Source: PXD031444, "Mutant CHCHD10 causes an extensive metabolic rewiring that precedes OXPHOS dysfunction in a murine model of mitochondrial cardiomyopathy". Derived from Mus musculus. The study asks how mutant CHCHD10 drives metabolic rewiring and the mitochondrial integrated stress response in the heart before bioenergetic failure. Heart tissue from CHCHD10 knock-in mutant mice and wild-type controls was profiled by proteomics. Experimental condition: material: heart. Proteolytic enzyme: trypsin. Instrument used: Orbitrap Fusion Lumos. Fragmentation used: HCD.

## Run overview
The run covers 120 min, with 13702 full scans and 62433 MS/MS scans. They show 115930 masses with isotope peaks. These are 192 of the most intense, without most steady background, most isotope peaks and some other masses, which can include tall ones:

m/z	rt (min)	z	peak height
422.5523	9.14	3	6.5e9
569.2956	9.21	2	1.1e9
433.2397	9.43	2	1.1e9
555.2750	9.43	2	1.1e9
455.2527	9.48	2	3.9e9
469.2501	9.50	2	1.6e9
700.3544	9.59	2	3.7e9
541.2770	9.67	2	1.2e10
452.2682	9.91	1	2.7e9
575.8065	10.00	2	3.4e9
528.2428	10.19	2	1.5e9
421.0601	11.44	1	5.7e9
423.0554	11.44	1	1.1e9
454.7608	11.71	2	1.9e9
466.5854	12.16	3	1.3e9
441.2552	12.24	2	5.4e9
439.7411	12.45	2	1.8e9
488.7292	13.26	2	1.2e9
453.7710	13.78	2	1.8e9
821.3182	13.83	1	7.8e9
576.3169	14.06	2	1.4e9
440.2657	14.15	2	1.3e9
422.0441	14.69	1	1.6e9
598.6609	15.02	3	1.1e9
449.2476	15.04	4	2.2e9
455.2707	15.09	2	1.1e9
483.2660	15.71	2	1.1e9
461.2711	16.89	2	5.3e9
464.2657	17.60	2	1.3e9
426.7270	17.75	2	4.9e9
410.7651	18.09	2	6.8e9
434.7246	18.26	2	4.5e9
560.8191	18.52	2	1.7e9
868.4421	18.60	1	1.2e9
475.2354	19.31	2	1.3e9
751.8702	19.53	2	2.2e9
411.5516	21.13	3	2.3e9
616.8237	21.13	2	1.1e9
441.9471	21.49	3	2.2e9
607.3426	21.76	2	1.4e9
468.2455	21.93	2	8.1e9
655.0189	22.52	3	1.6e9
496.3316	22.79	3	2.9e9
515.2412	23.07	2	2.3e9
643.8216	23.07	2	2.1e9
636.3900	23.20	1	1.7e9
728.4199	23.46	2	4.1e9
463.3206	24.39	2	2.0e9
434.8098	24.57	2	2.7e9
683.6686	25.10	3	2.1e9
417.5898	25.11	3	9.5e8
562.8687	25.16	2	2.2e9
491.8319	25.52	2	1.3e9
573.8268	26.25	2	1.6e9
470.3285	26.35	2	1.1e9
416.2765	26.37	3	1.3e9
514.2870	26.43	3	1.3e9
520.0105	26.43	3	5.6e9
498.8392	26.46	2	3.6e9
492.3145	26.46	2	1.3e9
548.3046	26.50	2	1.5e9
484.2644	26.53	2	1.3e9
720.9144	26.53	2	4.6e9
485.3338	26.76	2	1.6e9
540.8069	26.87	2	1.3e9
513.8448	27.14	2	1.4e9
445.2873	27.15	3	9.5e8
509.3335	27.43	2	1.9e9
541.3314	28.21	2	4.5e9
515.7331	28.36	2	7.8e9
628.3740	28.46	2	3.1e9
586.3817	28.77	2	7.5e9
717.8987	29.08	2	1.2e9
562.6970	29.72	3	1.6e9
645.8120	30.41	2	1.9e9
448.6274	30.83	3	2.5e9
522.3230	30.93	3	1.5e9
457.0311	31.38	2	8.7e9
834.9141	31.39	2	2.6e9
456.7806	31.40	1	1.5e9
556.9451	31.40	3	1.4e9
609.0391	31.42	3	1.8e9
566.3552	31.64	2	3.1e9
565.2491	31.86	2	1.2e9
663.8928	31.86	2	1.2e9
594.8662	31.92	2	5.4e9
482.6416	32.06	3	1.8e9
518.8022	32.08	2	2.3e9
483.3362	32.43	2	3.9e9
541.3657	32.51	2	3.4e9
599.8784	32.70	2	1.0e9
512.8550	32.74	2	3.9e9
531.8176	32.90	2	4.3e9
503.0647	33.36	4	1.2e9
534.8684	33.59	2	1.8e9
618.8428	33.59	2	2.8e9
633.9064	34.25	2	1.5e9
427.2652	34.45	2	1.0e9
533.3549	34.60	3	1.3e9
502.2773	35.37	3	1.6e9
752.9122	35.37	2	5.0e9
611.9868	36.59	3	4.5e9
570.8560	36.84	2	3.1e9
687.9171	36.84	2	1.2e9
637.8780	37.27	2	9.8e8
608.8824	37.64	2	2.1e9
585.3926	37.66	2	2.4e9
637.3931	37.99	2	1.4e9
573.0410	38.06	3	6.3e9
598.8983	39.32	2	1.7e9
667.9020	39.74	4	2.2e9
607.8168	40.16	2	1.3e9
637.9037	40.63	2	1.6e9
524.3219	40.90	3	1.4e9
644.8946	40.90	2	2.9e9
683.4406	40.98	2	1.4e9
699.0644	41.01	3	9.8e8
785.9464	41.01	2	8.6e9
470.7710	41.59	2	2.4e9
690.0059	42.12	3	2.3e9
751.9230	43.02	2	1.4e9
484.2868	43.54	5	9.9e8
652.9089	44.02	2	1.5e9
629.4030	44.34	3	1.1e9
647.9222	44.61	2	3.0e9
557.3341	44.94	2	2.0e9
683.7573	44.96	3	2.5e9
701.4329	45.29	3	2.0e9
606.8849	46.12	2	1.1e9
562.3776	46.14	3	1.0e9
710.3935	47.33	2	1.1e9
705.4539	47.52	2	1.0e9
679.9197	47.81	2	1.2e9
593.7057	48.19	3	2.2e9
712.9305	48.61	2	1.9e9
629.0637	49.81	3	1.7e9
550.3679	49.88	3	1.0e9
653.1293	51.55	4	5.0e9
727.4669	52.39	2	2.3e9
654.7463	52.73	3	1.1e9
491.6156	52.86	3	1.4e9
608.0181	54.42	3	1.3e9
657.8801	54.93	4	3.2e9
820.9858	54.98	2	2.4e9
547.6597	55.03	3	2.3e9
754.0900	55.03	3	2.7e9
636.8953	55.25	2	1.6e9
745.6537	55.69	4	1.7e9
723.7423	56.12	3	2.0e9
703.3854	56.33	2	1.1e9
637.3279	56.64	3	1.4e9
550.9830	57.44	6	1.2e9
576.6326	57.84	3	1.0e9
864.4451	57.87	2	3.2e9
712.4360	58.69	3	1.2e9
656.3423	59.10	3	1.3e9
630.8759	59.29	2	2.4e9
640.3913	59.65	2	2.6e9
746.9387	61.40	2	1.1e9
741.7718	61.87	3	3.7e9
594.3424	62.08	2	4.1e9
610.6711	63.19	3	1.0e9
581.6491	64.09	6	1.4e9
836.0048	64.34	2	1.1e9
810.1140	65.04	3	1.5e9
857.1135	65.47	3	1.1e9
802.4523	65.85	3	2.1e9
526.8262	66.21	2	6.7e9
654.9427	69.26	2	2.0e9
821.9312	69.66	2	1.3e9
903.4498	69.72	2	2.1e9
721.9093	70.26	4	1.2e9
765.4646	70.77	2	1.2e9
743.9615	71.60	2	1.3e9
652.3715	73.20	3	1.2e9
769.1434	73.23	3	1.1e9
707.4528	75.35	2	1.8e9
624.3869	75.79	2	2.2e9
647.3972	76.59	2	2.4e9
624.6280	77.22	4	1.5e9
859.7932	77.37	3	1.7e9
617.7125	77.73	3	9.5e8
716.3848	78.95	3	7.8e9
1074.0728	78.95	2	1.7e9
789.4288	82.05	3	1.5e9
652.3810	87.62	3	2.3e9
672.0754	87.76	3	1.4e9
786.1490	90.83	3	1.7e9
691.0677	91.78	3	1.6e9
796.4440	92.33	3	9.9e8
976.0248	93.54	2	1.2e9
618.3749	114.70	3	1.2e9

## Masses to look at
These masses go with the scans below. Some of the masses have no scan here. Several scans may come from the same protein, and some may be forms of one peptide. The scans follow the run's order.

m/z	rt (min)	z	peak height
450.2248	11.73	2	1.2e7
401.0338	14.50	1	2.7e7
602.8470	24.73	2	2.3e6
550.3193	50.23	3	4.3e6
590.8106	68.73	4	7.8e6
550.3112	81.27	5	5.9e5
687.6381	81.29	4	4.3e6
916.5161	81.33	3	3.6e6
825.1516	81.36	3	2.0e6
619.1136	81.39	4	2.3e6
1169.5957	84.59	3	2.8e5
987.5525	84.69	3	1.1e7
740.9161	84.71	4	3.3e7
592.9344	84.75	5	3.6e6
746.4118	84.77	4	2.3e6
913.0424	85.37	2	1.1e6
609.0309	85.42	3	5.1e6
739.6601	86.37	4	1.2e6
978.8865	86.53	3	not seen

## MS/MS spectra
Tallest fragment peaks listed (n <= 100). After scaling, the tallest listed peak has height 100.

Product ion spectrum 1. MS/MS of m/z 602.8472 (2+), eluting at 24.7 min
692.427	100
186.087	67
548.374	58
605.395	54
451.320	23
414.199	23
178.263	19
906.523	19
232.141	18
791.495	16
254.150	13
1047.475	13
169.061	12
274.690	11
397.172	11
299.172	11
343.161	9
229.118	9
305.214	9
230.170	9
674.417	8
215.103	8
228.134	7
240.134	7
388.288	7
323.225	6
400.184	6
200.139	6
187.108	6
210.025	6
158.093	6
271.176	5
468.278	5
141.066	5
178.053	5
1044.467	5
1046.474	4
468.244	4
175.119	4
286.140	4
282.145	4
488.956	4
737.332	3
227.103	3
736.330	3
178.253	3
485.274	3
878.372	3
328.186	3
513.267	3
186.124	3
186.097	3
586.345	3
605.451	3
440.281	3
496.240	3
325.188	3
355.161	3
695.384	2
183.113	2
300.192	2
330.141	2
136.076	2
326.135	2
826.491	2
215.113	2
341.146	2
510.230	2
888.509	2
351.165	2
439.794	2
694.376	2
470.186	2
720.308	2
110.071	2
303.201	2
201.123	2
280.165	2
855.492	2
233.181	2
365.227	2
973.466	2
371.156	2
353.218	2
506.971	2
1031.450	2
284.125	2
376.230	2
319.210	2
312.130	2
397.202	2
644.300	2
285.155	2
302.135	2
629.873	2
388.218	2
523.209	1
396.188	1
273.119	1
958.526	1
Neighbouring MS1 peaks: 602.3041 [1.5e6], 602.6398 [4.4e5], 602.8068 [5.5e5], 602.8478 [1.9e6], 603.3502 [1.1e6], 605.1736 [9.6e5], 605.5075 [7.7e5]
Peak annotations: [(451.32, "y1"), (548.37, "y2"), (605.40, "y3"), (692.43, "y4"), (791.50, "y5"), (906.52, "y6"), (186.09, "b2"), (299.17, "b3"), (414.20, "b4"), (513.27, "b5"), (674.42, "y4-H2O"), (888.51, "y6-H2O"), (169.06, "b2-NH3"), (282.15, "b3-NH3"), (396.19, "b4-H2O"), (397.17, "b4-NH3"), (496.24, "b5-NH3"), (158.09, "a2"), (271.18, "a3"), (485.27, "a5"), (187.11, "internal VS"), (200.14, "internal NI-CO"), (201.12, "internal ID-CO"), (215.10, "internal DV"), (228.13, "internal NI"), (229.12, "internal ID"), (284.13, "internal DVS-H2O"), (302.14, "internal DVS"), (328.19, "internal IDV"), (343.16, "internal NID"), (305.21, "cleaved tag")]
Plausible peptides:
- ANIDVSGPK(tmtpro) (confident)
Source protein: AHNAK nucleoprotein (Ahnak, E9Q616)

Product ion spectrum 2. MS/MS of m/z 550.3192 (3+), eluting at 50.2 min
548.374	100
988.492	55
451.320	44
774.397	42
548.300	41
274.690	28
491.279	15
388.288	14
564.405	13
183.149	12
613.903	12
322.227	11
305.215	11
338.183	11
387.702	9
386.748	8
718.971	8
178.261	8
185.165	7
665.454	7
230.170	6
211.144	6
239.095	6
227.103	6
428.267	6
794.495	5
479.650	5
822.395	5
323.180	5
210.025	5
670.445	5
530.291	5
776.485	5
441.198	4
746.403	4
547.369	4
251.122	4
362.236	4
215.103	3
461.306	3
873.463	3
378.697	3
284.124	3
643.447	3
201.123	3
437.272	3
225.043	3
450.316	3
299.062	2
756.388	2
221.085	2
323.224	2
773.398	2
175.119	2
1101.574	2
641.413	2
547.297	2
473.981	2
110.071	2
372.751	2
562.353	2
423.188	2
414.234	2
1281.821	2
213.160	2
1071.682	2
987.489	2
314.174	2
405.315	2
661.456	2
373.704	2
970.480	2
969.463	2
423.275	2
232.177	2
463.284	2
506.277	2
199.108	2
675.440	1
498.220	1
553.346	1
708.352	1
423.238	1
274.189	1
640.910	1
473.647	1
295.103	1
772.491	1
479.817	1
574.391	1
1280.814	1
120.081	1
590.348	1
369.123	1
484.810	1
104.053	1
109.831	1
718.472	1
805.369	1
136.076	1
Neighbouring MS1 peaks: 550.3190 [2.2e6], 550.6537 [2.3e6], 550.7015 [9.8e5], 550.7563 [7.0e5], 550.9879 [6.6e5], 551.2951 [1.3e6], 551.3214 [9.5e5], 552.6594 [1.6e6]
Peak annotations: [(451.32, "y1"), (548.37, "y2"), (274.69, "y2²⁺"), (661.46, "y3"), (776.49, "y4"), (362.24, "b1"), (491.28, "b2"), (548.30, "b3"), (774.40, "b5"), (873.46, "b6"), (988.49, "b7"), (1101.57, "b8"), (643.45, "y3-H2O"), (530.29, "b3-H2O"), (756.39, "b5-H2O"), (970.48, "b7-H2O"), (463.28, "a2"), (746.40, "a5"), (183.15, "internal IP-CO"), (199.11, "internal PE-CO"), (211.14, "internal IP"), (215.10, "internal VD"), (227.10, "internal PE"), (284.12, "internal EGP"), (441.20, "internal PEVD"), (305.22, "cleaved tag")]
Plausible peptides:
- (tmtpro)-GEGPEVDIPK(tmtpro) (confident)
Source protein: AHNAK nucleoprotein (Ahnak, E9Q616)

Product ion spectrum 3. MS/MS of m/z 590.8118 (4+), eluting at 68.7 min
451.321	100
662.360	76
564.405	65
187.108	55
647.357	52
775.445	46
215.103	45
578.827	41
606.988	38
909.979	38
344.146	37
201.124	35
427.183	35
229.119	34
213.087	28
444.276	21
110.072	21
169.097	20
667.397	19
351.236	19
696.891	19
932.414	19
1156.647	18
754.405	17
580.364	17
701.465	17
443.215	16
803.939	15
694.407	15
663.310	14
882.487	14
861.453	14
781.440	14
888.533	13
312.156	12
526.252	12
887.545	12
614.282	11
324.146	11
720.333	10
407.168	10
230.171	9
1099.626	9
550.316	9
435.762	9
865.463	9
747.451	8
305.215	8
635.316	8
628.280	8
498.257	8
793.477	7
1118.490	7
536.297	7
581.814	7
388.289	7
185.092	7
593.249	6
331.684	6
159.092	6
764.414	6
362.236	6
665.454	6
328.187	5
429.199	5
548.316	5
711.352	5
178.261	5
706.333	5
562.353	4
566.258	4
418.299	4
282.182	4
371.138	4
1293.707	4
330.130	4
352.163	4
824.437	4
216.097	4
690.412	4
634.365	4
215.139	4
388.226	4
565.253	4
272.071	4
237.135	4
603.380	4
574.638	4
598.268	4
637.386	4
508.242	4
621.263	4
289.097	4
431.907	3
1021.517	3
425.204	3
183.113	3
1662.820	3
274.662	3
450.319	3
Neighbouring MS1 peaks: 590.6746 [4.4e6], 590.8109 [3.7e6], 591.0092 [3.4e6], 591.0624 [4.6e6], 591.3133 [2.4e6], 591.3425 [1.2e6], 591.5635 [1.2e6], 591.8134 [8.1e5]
Peak annotations: [(451.32, "y1"), (564.41, "y2"), (701.47, "y3"), (351.24, "y3²⁺"), (887.55, "y4"), (444.28, "y4²⁺"), (1099.63, "y6"), (550.32, "y6²⁺"), (1156.65, "y7"), (578.83, "y7²⁺"), (1293.71, "y8"), (647.36, "y8²⁺"), (431.91, "y8³⁺"), (696.89, "y9²⁺"), (754.41, "y10²⁺"), (803.94, "y11²⁺"), (536.30, "y11³⁺"), (861.45, "y12²⁺"), (574.64, "y12³⁺"), (909.98, "y13²⁺"), (606.99, "y13³⁺"), (215.10, "b2"), (328.19, "b3"), (443.22, "b4"), (435.76, "y4-NH3²⁺"), (425.20, "b4-H2O"), (187.11, "a2"), (185.09, "internal PD-CO"), (201.12, "internal DI-CO"), (213.09, "internal PD"), (229.12, "internal DI"), (237.14, "internal VH"), (312.16, "internal DVP"), (324.15, "internal WH"), (330.13, "internal DVD"), (344.15, "internal DID"), (352.16, "internal DVH"), (407.17, "internal HGPD"), (427.18, "internal DVPD"), (429.20, "internal DVDV"), (526.25, "internal PDVDV"), (663.31, "internal PDVDVH"), (110.07, "immonium H"), (159.09, "immonium W"), (305.22, "cleaved tag")]
Plausible peptides:
- VDIDVPDVDVHGPDWHLK(tmtpro) (confident)
Source protein: AHNAK nucleoprotein (Ahnak, E9Q616)

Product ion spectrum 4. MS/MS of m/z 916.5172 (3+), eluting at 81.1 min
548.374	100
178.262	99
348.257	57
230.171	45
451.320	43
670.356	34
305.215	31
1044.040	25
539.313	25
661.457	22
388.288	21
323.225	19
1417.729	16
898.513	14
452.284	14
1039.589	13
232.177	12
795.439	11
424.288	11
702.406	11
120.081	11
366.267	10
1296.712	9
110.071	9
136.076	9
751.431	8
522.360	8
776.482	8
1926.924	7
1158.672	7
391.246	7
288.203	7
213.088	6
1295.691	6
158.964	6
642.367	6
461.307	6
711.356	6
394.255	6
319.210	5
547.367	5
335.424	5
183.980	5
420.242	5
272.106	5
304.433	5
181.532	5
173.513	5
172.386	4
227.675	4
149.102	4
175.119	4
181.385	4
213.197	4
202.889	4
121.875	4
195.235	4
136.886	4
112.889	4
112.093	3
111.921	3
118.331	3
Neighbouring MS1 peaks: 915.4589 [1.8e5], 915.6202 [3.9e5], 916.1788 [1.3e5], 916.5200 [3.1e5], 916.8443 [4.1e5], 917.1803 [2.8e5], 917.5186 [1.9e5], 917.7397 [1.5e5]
Compared with scan 2, the neutral mass is about 1098.59 Da heavier. Shared peaks include that scan's y1, y2, y3 and y4.
Peak annotations: [(451.32, "y1"), (548.37, "y2"), (661.46, "y3"), (776.48, "y4"), (1158.67, "y8"), (1039.59, "y14²⁺"), (452.28, "b1"), (539.31, "b2"), (670.36, "b3"), (702.41, "b7²⁺"), (795.44, "b9²⁺"), (1044.04, "b14²⁺"), (424.29, "a1"), (642.37, "a3"), (120.08, "immonium F"), (305.22, "cleaved tag")]
Plausible peptides:
- (tmtpro)-FSMPGFK(tmtpro)GEGPEVDIPK(tmtpro) (confident)
Source protein: AHNAK nucleoprotein (Ahnak, E9Q616)

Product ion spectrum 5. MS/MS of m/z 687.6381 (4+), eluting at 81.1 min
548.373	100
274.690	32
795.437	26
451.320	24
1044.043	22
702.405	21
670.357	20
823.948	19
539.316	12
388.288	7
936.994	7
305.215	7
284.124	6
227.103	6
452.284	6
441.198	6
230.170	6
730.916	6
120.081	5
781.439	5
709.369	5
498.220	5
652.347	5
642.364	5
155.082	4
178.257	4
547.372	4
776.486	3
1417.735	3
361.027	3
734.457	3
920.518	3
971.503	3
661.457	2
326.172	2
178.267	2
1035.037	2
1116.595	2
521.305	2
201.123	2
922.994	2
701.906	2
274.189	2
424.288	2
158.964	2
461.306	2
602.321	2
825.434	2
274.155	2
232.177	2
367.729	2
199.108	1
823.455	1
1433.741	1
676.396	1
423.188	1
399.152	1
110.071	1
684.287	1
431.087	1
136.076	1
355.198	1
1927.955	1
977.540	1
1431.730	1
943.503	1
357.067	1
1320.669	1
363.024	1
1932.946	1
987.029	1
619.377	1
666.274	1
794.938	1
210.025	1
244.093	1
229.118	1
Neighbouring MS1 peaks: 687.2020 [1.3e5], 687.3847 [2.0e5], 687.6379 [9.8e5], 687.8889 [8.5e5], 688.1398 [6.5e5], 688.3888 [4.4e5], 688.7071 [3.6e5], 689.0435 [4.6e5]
Same neutral mass as scan 4, in a different charge state and at about the same time. The peaks in common include scan 4's b3, b7²⁺, b9²⁺, b14²⁺, y1, y2, y3 and y4.
Peak annotations: [(451.32, "y1"), (548.37, "y2"), (274.69, "y2²⁺"), (661.46, "y3"), (776.49, "y4"), (452.28, "b1"), (539.32, "b2"), (670.36, "b3"), (971.50, "b6"), (702.41, "b7²⁺"), (730.92, "b8²⁺"), (795.44, "b9²⁺"), (823.95, "b10²⁺"), (936.99, "b12²⁺"), (1044.04, "b14²⁺"), (521.31, "b2-H2O"), (652.35, "b3-H2O"), (1035.04, "b14-H2O²⁺"), (424.29, "a1"), (642.36, "a3"), (943.50, "a6"), (155.08, "internal PG"), (199.11, "internal PE-CO"), (201.12, "internal EV-CO"), (227.10, "internal PE"), (229.12, "internal EV"), (244.09, "internal GEG"), (284.12, "internal EGP"), (326.17, "internal PEV"), (441.20, "internal PEVD"), (619.38, "internal K(tmtpro)GE"), (676.40, "internal K(tmtpro)GEG"), (734.46, "internal PGFK(tmtpro)"), (920.52, "internal PGFK(tmtpro)GE"), (120.08, "immonium F"), (305.22, "cleaved tag")]
Plausible peptides:
- (tmtpro)-FSMPGFK(tmtpro)GEGPEVDIPK(tmtpro) (confident)
Source protein: AHNAK nucleoprotein (Ahnak, E9Q616)

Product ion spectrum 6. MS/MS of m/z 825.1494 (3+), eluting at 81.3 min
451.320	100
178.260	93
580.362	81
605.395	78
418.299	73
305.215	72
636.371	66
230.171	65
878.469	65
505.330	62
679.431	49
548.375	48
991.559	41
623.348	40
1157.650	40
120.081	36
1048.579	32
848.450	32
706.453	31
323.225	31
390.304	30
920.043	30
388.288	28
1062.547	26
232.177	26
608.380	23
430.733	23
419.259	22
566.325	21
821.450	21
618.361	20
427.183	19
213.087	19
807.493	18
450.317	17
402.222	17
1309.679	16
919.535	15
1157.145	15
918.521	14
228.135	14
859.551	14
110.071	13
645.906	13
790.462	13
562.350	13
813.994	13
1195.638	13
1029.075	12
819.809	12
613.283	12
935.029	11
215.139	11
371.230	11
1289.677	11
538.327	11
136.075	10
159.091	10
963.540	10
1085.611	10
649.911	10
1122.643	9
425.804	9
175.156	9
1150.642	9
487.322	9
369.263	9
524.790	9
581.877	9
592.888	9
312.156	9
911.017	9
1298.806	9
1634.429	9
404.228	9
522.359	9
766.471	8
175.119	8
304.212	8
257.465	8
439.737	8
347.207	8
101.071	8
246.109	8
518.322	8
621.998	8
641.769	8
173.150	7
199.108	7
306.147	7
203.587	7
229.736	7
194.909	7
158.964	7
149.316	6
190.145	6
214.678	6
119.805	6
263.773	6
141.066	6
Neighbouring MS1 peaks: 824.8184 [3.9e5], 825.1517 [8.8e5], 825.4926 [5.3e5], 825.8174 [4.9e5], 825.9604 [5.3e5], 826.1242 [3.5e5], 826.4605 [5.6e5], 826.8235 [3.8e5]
Peak annotations: [(451.32, "y1"), (548.38, "y2"), (605.40, "y3"), (592.89, "y5²⁺"), (1298.81, "y6"), (649.91, "y6²⁺"), (706.45, "y7²⁺"), (919.54, "y11²⁺"), (418.30, "b1"), (505.33, "b2"), (636.37, "b3"), (848.45, "b5"), (1062.55, "b7"), (1289.68, "b9"), (935.03, "b11²⁺"), (963.54, "b12²⁺"), (911.02, "y11-NH3²⁺"), (487.32, "b2-H2O"), (618.36, "b3-H2O"), (390.30, "a1"), (608.38, "a3"), (312.16, "internal PDV"), (427.18, "internal PDVD"), (120.08, "immonium F"), (305.22, "cleaved tag"), (920.04, "y11²⁺+i")]
Plausible peptides:
- (tmtpro)-ISMPDVDLNFK(tmtpro)GPK(tmtpro) (confident)
Source protein: AHNAK nucleoprotein (Ahnak, E9Q616)

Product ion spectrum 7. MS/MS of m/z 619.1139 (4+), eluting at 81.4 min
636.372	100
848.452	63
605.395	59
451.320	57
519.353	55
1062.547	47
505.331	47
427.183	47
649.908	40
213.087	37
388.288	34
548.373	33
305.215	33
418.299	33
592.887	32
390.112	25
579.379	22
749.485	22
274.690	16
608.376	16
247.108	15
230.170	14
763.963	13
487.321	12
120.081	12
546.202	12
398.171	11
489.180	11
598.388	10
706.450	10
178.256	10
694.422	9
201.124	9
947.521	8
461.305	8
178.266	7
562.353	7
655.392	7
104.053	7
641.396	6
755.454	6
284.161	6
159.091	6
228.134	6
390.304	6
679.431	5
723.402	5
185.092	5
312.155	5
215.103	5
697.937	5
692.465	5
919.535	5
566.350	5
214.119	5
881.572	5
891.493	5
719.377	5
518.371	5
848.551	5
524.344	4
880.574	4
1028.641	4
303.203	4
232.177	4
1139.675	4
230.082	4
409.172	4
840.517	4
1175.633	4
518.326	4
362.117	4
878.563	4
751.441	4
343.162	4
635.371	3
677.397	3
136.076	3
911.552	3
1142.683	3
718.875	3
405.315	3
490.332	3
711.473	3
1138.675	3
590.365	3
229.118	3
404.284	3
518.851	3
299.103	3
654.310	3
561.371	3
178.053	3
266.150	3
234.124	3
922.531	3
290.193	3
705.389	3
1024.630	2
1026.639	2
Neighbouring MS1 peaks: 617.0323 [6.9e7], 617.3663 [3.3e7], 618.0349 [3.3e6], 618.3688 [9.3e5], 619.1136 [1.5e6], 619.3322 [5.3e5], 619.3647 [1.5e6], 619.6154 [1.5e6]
The same neutral mass as scan 6, at another charge and at about the same time. Recurring here: scan 6's b7, y1, y2, y3, y5²⁺, y6²⁺, y7²⁺ and y11²⁺.
Peak annotations: [(451.32, "y1"), (548.37, "y2"), (274.69, "y2²⁺"), (605.40, "y3"), (303.20, "y3²⁺"), (519.35, "y4²⁺"), (592.89, "y5²⁺"), (649.91, "y6²⁺"), (706.45, "y7²⁺"), (763.96, "y8²⁺"), (919.54, "y11²⁺"), (418.30, "b1"), (505.33, "b2"), (636.37, "b3"), (848.45, "b5"), (947.52, "b6"), (1062.55, "b7"), (1175.63, "b8"), (641.40, "y6-NH3²⁺"), (697.94, "y7-NH3²⁺"), (755.45, "y8-NH3²⁺"), (487.32, "b2-H2O"), (390.30, "a1"), (608.38, "a3"), (185.09, "internal PD-CO"), (201.12, "internal DL-CO"), (213.09, "internal PD"), (215.10, "internal DV"), (228.13, "internal LN"), (229.12, "internal DL"), (312.16, "internal PDV"), (343.16, "internal DLN"), (427.18, "internal PDVD"), (490.33, "internal K(tmtpro)G"), (654.31, "internal PDVDLN"), (694.42, "internal NFK(tmtpro)"), (751.44, "internal NFK(tmtpro)G"), (104.05, "immonium M"), (120.08, "immonium F"), (305.22, "cleaved tag")]
Plausible peptides:
- (tmtpro)-ISMPDVDLNFK(tmtpro)GPK(tmtpro) (confident)
Source protein: AHNAK nucleoprotein (Ahnak, E9Q616)

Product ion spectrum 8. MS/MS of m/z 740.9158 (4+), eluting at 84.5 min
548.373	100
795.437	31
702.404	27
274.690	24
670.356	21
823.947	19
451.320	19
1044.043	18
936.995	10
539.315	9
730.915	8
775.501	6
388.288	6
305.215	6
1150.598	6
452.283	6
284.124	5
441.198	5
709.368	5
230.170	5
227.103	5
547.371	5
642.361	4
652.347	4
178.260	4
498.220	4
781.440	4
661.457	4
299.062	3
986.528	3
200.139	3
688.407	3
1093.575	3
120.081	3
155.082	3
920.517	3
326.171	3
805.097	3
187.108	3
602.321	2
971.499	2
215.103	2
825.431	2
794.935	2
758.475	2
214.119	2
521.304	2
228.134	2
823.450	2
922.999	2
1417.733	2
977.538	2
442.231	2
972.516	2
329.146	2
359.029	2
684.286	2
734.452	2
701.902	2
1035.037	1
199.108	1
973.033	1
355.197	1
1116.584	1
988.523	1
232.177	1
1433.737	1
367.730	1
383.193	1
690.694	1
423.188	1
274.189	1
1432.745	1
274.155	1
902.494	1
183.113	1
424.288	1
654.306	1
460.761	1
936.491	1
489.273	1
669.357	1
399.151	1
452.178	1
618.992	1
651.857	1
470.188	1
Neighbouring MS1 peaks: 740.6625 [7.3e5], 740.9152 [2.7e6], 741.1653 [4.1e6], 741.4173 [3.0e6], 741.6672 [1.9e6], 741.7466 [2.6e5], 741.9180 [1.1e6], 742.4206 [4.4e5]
Peak annotations: [(451.32, "y1"), (548.37, "y2"), (274.69, "y2²⁺"), (661.46, "y3"), (775.50, "y4"), (452.28, "b1"), (539.32, "b2"), (670.36, "b3"), (971.50, "b6"), (702.40, "b7²⁺"), (730.92, "b8²⁺"), (795.44, "b9²⁺"), (823.95, "b10²⁺"), (937.00, "b12²⁺"), (986.53, "b13²⁺"), (1044.04, "b14²⁺"), (1093.58, "b15²⁺"), (1150.60, "b16²⁺"), (758.48, "y4-NH3"), (521.30, "b2-H2O"), (652.35, "b3-H2O"), (1035.04, "b14-H2O²⁺"), (424.29, "a1"), (642.36, "a3"), (155.08, "internal PG"), (187.11, "internal VD-CO"), (199.11, "internal PE-CO"), (200.14, "internal NL-CO"), (214.12, "internal VN"), (215.10, "internal VD"), (227.10, "internal PE"), (228.13, "internal NL"), (284.12, "internal EGP"), (326.17, "internal PEV"), (329.15, "internal DVN"), (383.19, "internal GPEV"), (441.20, "internal PEVD"), (442.23, "internal DVNL"), (654.31, "internal PEVDVN"), (734.45, "internal PGFK(tmtpro)"), (920.52, "internal PGFK(tmtpro)GE"), (120.08, "immonium F"), (305.22, "cleaved tag")]
Plausible peptides:
- (tmtpro)-FSMPGFK(tmtpro)GEGPEVDVNLPK(tmtpro) (confident)
Source protein: AHNAK nucleoprotein (Ahnak, E9Q616)

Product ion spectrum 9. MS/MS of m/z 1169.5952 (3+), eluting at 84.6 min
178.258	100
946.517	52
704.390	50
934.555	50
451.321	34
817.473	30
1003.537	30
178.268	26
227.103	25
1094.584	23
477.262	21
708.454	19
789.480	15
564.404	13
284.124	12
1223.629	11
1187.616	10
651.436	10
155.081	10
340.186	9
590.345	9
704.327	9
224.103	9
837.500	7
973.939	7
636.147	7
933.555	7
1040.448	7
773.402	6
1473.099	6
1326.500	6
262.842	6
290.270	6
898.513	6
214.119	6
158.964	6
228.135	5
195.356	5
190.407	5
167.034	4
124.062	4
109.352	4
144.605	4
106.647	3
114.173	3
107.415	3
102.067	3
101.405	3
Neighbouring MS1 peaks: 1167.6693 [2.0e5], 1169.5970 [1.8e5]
Peak annotations: [(451.32, "y1"), (564.40, "y2"), (651.44, "y3"), (708.45, "y4"), (837.50, "y5"), (934.56, "y6"), (1094.58, "y7"), (1223.63, "y8"), (477.26, "b2"), (590.35, "b3"), (704.39, "b4"), (817.47, "b5"), (946.52, "b6"), (1003.54, "b7"), (1187.62, "b9"), (789.48, "a5"), (155.08, "internal GP"), (214.12, "internal NV"), (227.10, "internal PE"), (228.14, "internal IN"), (284.12, "internal EGP"), (340.19, "internal PEL")]
Plausible peptides:
- (tmtpro)-GDINIEGPSMNIEGPELNVEC(cam)PEGSLK(tmtpro) (confident)
Source protein: AHNAK nucleoprotein (Ahnak, E9Q616)

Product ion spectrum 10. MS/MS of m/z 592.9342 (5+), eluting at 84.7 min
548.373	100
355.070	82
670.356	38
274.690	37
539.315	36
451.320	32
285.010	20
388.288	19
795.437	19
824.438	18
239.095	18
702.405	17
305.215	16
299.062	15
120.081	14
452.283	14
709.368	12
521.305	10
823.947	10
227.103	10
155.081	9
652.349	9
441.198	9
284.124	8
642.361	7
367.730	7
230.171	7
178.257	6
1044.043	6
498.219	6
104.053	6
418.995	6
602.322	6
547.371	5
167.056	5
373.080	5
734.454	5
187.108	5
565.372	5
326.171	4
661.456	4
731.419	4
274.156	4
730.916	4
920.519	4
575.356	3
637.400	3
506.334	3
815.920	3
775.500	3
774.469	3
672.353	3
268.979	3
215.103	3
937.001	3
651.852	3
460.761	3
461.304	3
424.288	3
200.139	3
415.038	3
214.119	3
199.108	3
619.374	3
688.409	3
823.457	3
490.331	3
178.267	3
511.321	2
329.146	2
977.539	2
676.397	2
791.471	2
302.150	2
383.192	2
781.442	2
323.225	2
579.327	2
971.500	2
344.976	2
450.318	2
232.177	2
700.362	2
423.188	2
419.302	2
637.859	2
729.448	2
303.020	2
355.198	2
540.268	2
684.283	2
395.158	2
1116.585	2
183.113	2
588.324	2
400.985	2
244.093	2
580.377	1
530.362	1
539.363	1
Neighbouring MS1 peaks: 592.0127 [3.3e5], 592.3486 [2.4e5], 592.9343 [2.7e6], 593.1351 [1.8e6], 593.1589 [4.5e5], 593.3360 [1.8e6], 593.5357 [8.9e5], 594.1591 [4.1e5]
Same neutral mass as scan 8, at another charge and at about the same time. Recurring here: that scan's b10²⁺, b12²⁺, b14²⁺, y1, y2, y2²⁺, y3 and y4.
Peak annotations: [(451.32, "y1"), (548.37, "y2"), (274.69, "y2²⁺"), (661.46, "y3"), (775.50, "y4"), (452.28, "b1"), (539.32, "b2"), (670.36, "b3"), (824.44, "b5"), (971.50, "b6"), (702.41, "b7²⁺"), (730.92, "b8²⁺"), (795.44, "b9²⁺"), (823.95, "b10²⁺"), (937.00, "b12²⁺"), (1044.04, "b14²⁺"), (530.36, "y2-H2O"), (521.31, "b2-H2O"), (652.35, "b3-H2O"), (424.29, "a1"), (511.32, "a2"), (642.36, "a3"), (155.08, "internal PG"), (187.11, "internal VD-CO"), (199.11, "internal PE-CO"), (214.12, "internal VN"), (215.10, "internal VD"), (227.10, "internal PE"), (244.09, "internal GEG"), (284.12, "internal EGP"), (302.15, "internal PGF"), (326.17, "internal PEV"), (329.15, "internal DVN"), (383.19, "internal GPEV"), (441.20, "internal PEVD"), (490.33, "internal K(tmtpro)G"), (540.27, "internal PEVDV"), (580.38, "internal FK(tmtpro)"), (619.37, "internal K(tmtpro)GE"), (637.40, "internal GFK(tmtpro)"), (676.40, "internal K(tmtpro)GEG"), (734.45, "internal PGFK(tmtpro)"), (791.47, "internal PGFK(tmtpro)G"), (920.52, "internal PGFK(tmtpro)GE"), (104.05, "immonium M"), (120.08, "immonium F"), (305.22, "cleaved tag"), (731.42, "b8²⁺+i")]
Plausible peptides:
- (tmtpro)-FSMPGFK(tmtpro)GEGPEVDVNLPK(tmtpro) (confident)
Source protein: AHNAK nucleoprotein (Ahnak, E9Q616)

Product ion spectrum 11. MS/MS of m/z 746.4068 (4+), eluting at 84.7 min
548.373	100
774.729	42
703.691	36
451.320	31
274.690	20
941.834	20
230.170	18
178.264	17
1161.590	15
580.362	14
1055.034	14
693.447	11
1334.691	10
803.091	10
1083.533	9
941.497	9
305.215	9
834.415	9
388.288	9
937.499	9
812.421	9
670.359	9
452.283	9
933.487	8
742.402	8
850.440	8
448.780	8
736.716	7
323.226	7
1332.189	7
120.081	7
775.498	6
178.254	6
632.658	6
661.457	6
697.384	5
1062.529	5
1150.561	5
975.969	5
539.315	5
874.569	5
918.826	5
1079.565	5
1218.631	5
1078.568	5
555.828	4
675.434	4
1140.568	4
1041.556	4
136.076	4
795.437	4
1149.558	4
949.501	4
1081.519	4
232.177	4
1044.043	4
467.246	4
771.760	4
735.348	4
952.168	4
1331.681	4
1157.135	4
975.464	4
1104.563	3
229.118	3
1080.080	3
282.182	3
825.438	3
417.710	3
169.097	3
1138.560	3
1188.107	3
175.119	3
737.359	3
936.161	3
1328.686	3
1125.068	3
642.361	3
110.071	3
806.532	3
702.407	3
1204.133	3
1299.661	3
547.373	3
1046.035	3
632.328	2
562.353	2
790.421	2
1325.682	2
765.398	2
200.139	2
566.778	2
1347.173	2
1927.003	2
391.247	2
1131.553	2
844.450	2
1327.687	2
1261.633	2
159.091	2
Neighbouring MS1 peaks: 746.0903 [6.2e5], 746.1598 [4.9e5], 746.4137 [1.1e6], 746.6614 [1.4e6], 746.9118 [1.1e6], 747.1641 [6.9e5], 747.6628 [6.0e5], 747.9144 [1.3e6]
Against scan 10, this peptide measures about 21.96 Da heavier. The peaks in common include that scan's b3, b7²⁺, b9²⁺, y1, y2, y2²⁺, y3 and y4. Shifted by that mass, divided by the ion's charge: scan 10's b14²⁺ to 1055.03.
Peak annotations: [(451.32, "y1"), (548.37, "y2"), (274.69, "y2²⁺"), (661.46, "y3"), (775.50, "y4"), (874.57, "y5"), (555.83, "y7²⁺"), (697.38, "y10²⁺"), (790.42, "y12²⁺"), (1157.14, "y16²⁺"), (771.76, "y16³⁺"), (844.45, "y18³⁺"), (452.28, "b1"), (539.32, "b2"), (670.36, "b3"), (702.41, "b7²⁺"), (795.44, "b9²⁺"), (1055.03, "b14²⁺"), (1104.56, "b15²⁺"), (1161.59, "b16²⁺"), (1046.04, "b14-H2O²⁺"), (642.36, "a3"), (120.08, "immonium F"), (305.22, "cleaved tag")]
Plausible peptides:
- (tmtpro)-FSMPGFK(tmtpro)GEGPEVDVNLPK(tmtpro) and a sodium ion in place of a proton (+21.982 Da), position not fixed by the fragments (probable)
Source protein: AHNAK nucleoprotein (Ahnak, E9Q616)

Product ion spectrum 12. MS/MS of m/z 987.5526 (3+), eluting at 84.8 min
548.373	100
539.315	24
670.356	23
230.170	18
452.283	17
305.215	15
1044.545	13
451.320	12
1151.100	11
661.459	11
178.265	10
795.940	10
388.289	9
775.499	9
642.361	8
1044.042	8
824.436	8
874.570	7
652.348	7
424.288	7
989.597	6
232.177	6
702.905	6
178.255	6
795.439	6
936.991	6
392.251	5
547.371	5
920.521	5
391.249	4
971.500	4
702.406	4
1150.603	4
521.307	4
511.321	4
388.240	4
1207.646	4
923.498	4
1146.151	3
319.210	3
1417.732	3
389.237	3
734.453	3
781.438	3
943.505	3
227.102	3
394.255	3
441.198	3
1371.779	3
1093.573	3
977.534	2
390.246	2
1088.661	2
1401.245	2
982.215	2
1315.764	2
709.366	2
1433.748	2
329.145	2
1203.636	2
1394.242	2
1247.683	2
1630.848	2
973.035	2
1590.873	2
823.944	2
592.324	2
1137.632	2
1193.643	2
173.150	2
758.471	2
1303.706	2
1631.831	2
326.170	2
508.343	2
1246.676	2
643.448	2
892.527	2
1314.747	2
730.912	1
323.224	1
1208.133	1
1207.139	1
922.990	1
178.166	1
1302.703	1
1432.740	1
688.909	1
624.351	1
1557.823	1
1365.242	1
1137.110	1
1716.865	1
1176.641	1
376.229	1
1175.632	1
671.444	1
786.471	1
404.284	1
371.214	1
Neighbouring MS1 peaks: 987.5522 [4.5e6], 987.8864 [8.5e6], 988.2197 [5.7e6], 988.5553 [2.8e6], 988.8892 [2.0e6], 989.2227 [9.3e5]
Same neutral mass as scan 10, at another charge and at about the same time. The peaks in common include scan 10's b9²⁺, b10²⁺, b12²⁺, b14²⁺, y1, y2, y3 and y4.
Peak annotations: [(451.32, "y1"), (548.37, "y2"), (661.46, "y3"), (775.50, "y4"), (874.57, "y5"), (989.60, "y6"), (1088.66, "y7"), (1314.75, "y9"), (1371.78, "y10"), (1146.15, "y16²⁺"), (452.28, "b1"), (539.32, "b2"), (670.36, "b3"), (824.44, "b5"), (971.50, "b6"), (702.41, "b7²⁺"), (730.91, "b8²⁺"), (795.44, "b9²⁺"), (823.94, "b10²⁺"), (936.99, "b12²⁺"), (1044.04, "b14²⁺"), (1093.57, "b15²⁺"), (1150.60, "b16²⁺"), (1207.14, "b17²⁺"), (643.45, "y3-H2O"), (758.47, "y4-NH3"), (1137.63, "y16-NH3²⁺"), (521.31, "b2-H2O"), (652.35, "b3-H2O"), (977.53, "b13-H2O²⁺"), (424.29, "a1"), (511.32, "a2"), (642.36, "a3"), (943.51, "a6"), (227.10, "internal PE"), (326.17, "internal PEV"), (329.15, "internal DVN"), (441.20, "internal PEVD"), (734.45, "internal PGFK(tmtpro)"), (920.52, "internal PGFK(tmtpro)GE"), (305.22, "cleaved tag"), (702.91, "b7²⁺+i"), (795.94, "b9²⁺+i"), (1044.55, "b14²⁺+i"), (1151.10, "b16²⁺+i"), (1207.65, "b17²⁺+i")]
Plausible peptides:
- (tmtpro)-FSMPGFK(tmtpro)GEGPEVDVNLPK(tmtpro) (confident)
Source protein: AHNAK nucleoprotein (Ahnak, E9Q616)

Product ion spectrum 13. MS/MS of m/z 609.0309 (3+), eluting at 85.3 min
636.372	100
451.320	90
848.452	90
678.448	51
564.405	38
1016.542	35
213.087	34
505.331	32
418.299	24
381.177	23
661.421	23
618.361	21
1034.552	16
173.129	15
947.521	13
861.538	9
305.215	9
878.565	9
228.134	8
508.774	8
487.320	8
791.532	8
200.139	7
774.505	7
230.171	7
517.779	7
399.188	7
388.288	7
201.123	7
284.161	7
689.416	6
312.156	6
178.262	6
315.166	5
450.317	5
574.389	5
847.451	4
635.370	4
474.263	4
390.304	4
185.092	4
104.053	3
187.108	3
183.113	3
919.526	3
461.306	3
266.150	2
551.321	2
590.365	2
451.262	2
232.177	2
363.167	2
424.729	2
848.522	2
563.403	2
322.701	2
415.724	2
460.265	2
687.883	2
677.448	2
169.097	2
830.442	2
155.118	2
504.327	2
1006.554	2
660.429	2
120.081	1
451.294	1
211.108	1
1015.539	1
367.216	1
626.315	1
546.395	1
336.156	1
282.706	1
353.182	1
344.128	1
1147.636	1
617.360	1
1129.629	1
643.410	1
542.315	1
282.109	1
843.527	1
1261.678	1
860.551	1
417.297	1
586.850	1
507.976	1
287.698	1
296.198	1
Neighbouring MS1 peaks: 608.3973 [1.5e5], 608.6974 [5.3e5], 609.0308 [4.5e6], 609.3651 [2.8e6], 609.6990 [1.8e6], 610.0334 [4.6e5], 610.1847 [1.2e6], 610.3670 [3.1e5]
Peak annotations: [(451.32, "y1"), (564.41, "y2"), (282.71, "y2²⁺"), (678.45, "y3"), (791.53, "y4"), (878.57, "y5"), (418.30, "b1"), (505.33, "b2"), (636.37, "b3"), (848.45, "b5"), (947.52, "b6"), (1034.55, "b7"), (1147.64, "b8"), (1261.68, "b9"), (546.40, "y2-H2O"), (661.42, "y3-NH3"), (774.51, "y4-NH3"), (860.55, "y5-H2O"), (861.54, "y5-NH3"), (586.85, "y8-NH3²⁺"), (487.32, "b2-H2O"), (618.36, "b3-H2O"), (830.44, "b5-H2O"), (1016.54, "b7-H2O"), (1129.63, "b8-H2O"), (390.30, "a1"), (919.53, "a6"), (1006.55, "a7"), (169.10, "internal VS-H2O"), (173.13, "internal SL-CO"), (183.11, "internal SL-H2O"), (185.09, "internal PD-CO"), (187.11, "internal VS"), (200.14, "internal LN-CO"), (201.12, "internal SL"), (213.09, "internal PD"), (228.13, "internal LN"), (312.16, "internal PDV"), (315.17, "internal SLN"), (344.13, "internal MPD"), (399.19, "internal PDVS"), (626.32, "internal PDVSLN"), (104.05, "immonium M"), (305.22, "cleaved tag")]
Plausible peptides:
- (tmtpro)-ISMPDVSLNLK(tmtpro) (confident)
Source protein: AHNAK nucleoprotein (Ahnak, E9Q616)

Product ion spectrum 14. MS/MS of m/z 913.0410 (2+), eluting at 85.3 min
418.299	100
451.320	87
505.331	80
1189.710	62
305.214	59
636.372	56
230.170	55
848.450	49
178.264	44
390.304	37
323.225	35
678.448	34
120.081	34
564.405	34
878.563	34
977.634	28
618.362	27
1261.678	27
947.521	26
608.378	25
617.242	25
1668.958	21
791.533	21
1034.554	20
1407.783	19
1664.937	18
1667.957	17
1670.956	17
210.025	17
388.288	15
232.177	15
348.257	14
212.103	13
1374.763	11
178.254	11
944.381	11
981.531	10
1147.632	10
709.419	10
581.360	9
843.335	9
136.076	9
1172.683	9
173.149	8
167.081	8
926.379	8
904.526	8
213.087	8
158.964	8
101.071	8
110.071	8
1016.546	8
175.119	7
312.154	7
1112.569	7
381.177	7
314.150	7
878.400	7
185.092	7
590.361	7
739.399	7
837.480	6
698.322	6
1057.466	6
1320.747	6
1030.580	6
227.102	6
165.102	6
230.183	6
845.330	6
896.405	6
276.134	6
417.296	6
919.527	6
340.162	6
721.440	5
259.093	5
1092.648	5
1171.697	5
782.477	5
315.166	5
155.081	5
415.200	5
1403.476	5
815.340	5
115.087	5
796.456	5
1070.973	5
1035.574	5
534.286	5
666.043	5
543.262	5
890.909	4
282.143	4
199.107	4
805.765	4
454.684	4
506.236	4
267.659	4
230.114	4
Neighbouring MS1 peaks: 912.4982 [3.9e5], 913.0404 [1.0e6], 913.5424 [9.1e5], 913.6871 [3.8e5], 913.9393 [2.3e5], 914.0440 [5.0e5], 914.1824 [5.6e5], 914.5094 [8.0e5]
The same neutral mass as scan 13, at another charge and at about the same time. Recurring here: scan 13's b7, b8, b9, y1, y2, y3, y4 and y5.
Peak annotations: [(451.32, "y1"), (564.41, "y2"), (678.45, "y3"), (791.53, "y4"), (878.56, "y5"), (977.63, "y6"), (1189.71, "y8"), (1320.75, "y9"), (1407.78, "y10"), (418.30, "b1"), (505.33, "b2"), (636.37, "b3"), (848.45, "b5"), (947.52, "b6"), (1034.55, "b7"), (1147.63, "b8"), (1261.68, "b9"), (1374.76, "b10"), (1171.70, "y8-H2O"), (1172.68, "y8-NH3"), (618.36, "b3-H2O"), (1016.55, "b7-H2O"), (390.30, "a1"), (608.38, "a3"), (919.53, "a6"), (904.53, "precursor-NH3²⁺"), (185.09, "internal PD-CO"), (213.09, "internal PD"), (312.15, "internal PDV"), (315.17, "internal SLN"), (305.21, "cleaved tag")]
Plausible peptides:
- (tmtpro)-ISMPDVSLNLK(tmtpro) (confident)
Source protein: AHNAK nucleoprotein (Ahnak, E9Q616)

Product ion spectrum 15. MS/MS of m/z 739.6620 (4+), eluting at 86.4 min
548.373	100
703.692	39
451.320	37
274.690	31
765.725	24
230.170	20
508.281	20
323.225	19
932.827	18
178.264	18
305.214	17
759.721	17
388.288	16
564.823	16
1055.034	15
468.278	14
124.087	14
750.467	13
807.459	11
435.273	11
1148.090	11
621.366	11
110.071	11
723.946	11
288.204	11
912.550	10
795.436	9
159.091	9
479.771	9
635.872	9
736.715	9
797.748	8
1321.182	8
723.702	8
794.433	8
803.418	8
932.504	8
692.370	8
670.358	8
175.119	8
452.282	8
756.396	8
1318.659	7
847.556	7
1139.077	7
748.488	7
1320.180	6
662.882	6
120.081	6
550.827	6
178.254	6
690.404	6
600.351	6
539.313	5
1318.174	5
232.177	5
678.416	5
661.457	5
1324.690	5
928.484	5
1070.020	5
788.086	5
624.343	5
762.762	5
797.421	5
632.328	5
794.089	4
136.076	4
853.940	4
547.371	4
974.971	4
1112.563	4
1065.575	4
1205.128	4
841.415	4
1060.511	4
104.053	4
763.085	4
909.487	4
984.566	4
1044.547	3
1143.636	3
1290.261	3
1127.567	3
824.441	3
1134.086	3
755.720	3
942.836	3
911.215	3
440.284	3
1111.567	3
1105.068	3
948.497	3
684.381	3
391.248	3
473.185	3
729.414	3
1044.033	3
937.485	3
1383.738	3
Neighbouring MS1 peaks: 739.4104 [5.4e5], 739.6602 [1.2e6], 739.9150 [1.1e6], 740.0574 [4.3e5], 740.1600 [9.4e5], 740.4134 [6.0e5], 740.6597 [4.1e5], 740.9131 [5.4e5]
Peak annotations: [(451.32, "y1"), (548.37, "y2"), (274.69, "y2²⁺"), (661.46, "y3"), (748.49, "y4"), (847.56, "y5"), (984.57, "y6"), (1143.64, "y16²⁺"), (762.76, "y16³⁺"), (452.28, "b1"), (539.31, "b2"), (670.36, "b3"), (795.44, "b9²⁺"), (1055.03, "b14²⁺"), (1148.09, "b16²⁺"), (928.48, "b12-NH3²⁺"), (1139.08, "b16-H2O²⁺"), (104.05, "immonium M"), (120.08, "immonium F"), (305.21, "cleaved tag")]
Plausible peptides:
- (tmtpro)-FSMPGFK(tmtpro)GEGPEVDVSLPK(tmtpro) + a sodium ion in place of a proton (+21.982 Da) (site open) (probable)
Source protein: AHNAK nucleoprotein (Ahnak, E9Q616)

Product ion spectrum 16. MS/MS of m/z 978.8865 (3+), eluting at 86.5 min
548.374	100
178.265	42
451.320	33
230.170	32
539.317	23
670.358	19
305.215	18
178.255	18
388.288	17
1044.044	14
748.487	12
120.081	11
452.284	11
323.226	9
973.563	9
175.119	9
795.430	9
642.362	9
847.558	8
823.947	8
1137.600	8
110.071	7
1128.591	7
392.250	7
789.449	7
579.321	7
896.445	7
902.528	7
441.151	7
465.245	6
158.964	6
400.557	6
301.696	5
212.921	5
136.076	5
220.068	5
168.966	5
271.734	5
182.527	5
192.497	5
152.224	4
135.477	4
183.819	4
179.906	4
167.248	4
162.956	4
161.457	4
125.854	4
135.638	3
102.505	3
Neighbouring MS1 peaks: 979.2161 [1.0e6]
Peak annotations: [(451.32, "y1"), (548.37, "y2"), (748.49, "y4"), (847.56, "y5"), (452.28, "b1"), (539.32, "b2"), (670.36, "b3"), (795.43, "b9²⁺"), (823.95, "b10²⁺"), (1044.04, "b14²⁺"), (973.56, "y13-NH3²⁺"), (642.36, "a3"), (120.08, "immonium F"), (305.22, "cleaved tag")]
Plausible peptides:
- (tmtpro)-FSMPGFK(tmtpro)GEGPEVDVSLPK(tmtpro) at M+1 (confident)
Source protein: AHNAK nucleoprotein (Ahnak, E9Q616)

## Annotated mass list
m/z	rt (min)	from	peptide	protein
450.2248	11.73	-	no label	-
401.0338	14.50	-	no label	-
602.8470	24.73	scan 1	ANIDVSGPK(tmtpro)	Ahnak
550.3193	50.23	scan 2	(tmtpro)-GEGPEVDIPK(tmtpro)	Ahnak
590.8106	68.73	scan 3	VDIDVPDVDVHGPDWHLK(tmtpro)	Ahnak
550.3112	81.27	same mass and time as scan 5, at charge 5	(tmtpro)-FSMPGFK(tmtpro)GEGPEVDIPK(tmtpro)	Ahnak
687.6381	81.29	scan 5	(tmtpro)-FSMPGFK(tmtpro)GEGPEVDIPK(tmtpro)	Ahnak
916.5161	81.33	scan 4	(tmtpro)-FSMPGFK(tmtpro)GEGPEVDIPK(tmtpro)	Ahnak
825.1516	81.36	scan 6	(tmtpro)-ISMPDVDLNFK(tmtpro)GPK(tmtpro)	Ahnak
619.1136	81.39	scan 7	(tmtpro)-ISMPDVDLNFK(tmtpro)GPK(tmtpro)	Ahnak
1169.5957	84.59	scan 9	(tmtpro)-GDINIEGPSMNIEGPELNVEC(cam)PEGSLK(tmtpro)	Ahnak
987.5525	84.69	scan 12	(tmtpro)-FSMPGFK(tmtpro)GEGPEVDVNLPK(tmtpro)	Ahnak
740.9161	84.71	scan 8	(tmtpro)-FSMPGFK(tmtpro)GEGPEVDVNLPK(tmtpro)	Ahnak
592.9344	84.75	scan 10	(tmtpro)-FSMPGFK(tmtpro)GEGPEVDVNLPK(tmtpro)	Ahnak
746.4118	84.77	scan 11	(tmtpro)-FSMPGFK(tmtpro)GEGPEVDVNLPK(tmtpro) + a sodium ion in place of a proton (+21.982 Da) (site open)	Ahnak
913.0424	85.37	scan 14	(tmtpro)-ISMPDVSLNLK(tmtpro)	Ahnak
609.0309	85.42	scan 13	(tmtpro)-ISMPDVSLNLK(tmtpro)	Ahnak
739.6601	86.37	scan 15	(tmtpro)-FSMPGFK(tmtpro)GEGPEVDVSLPK(tmtpro) and a sodium ion in place of a proton (+21.982 Da), position not fixed by the fragments	Ahnak
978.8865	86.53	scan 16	(tmtpro)-FSMPGFK(tmtpro)GEGPEVDVSLPK(tmtpro) at M+1	Ahnak

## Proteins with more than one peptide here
- Scans 1, 2, 3, 4, 5, 6, 7, 8, 9, 10, 11, 12, 13, 14, 15 and 16: 9 peptides of AHNAK nucleoprotein (Ahnak, E9Q616). These scans cover residues 1513-1538, 1572-1582, 1893-1906, 2606-2623, 2886-2904, 3229-3255 and 3338-3356 of its 5656 residues.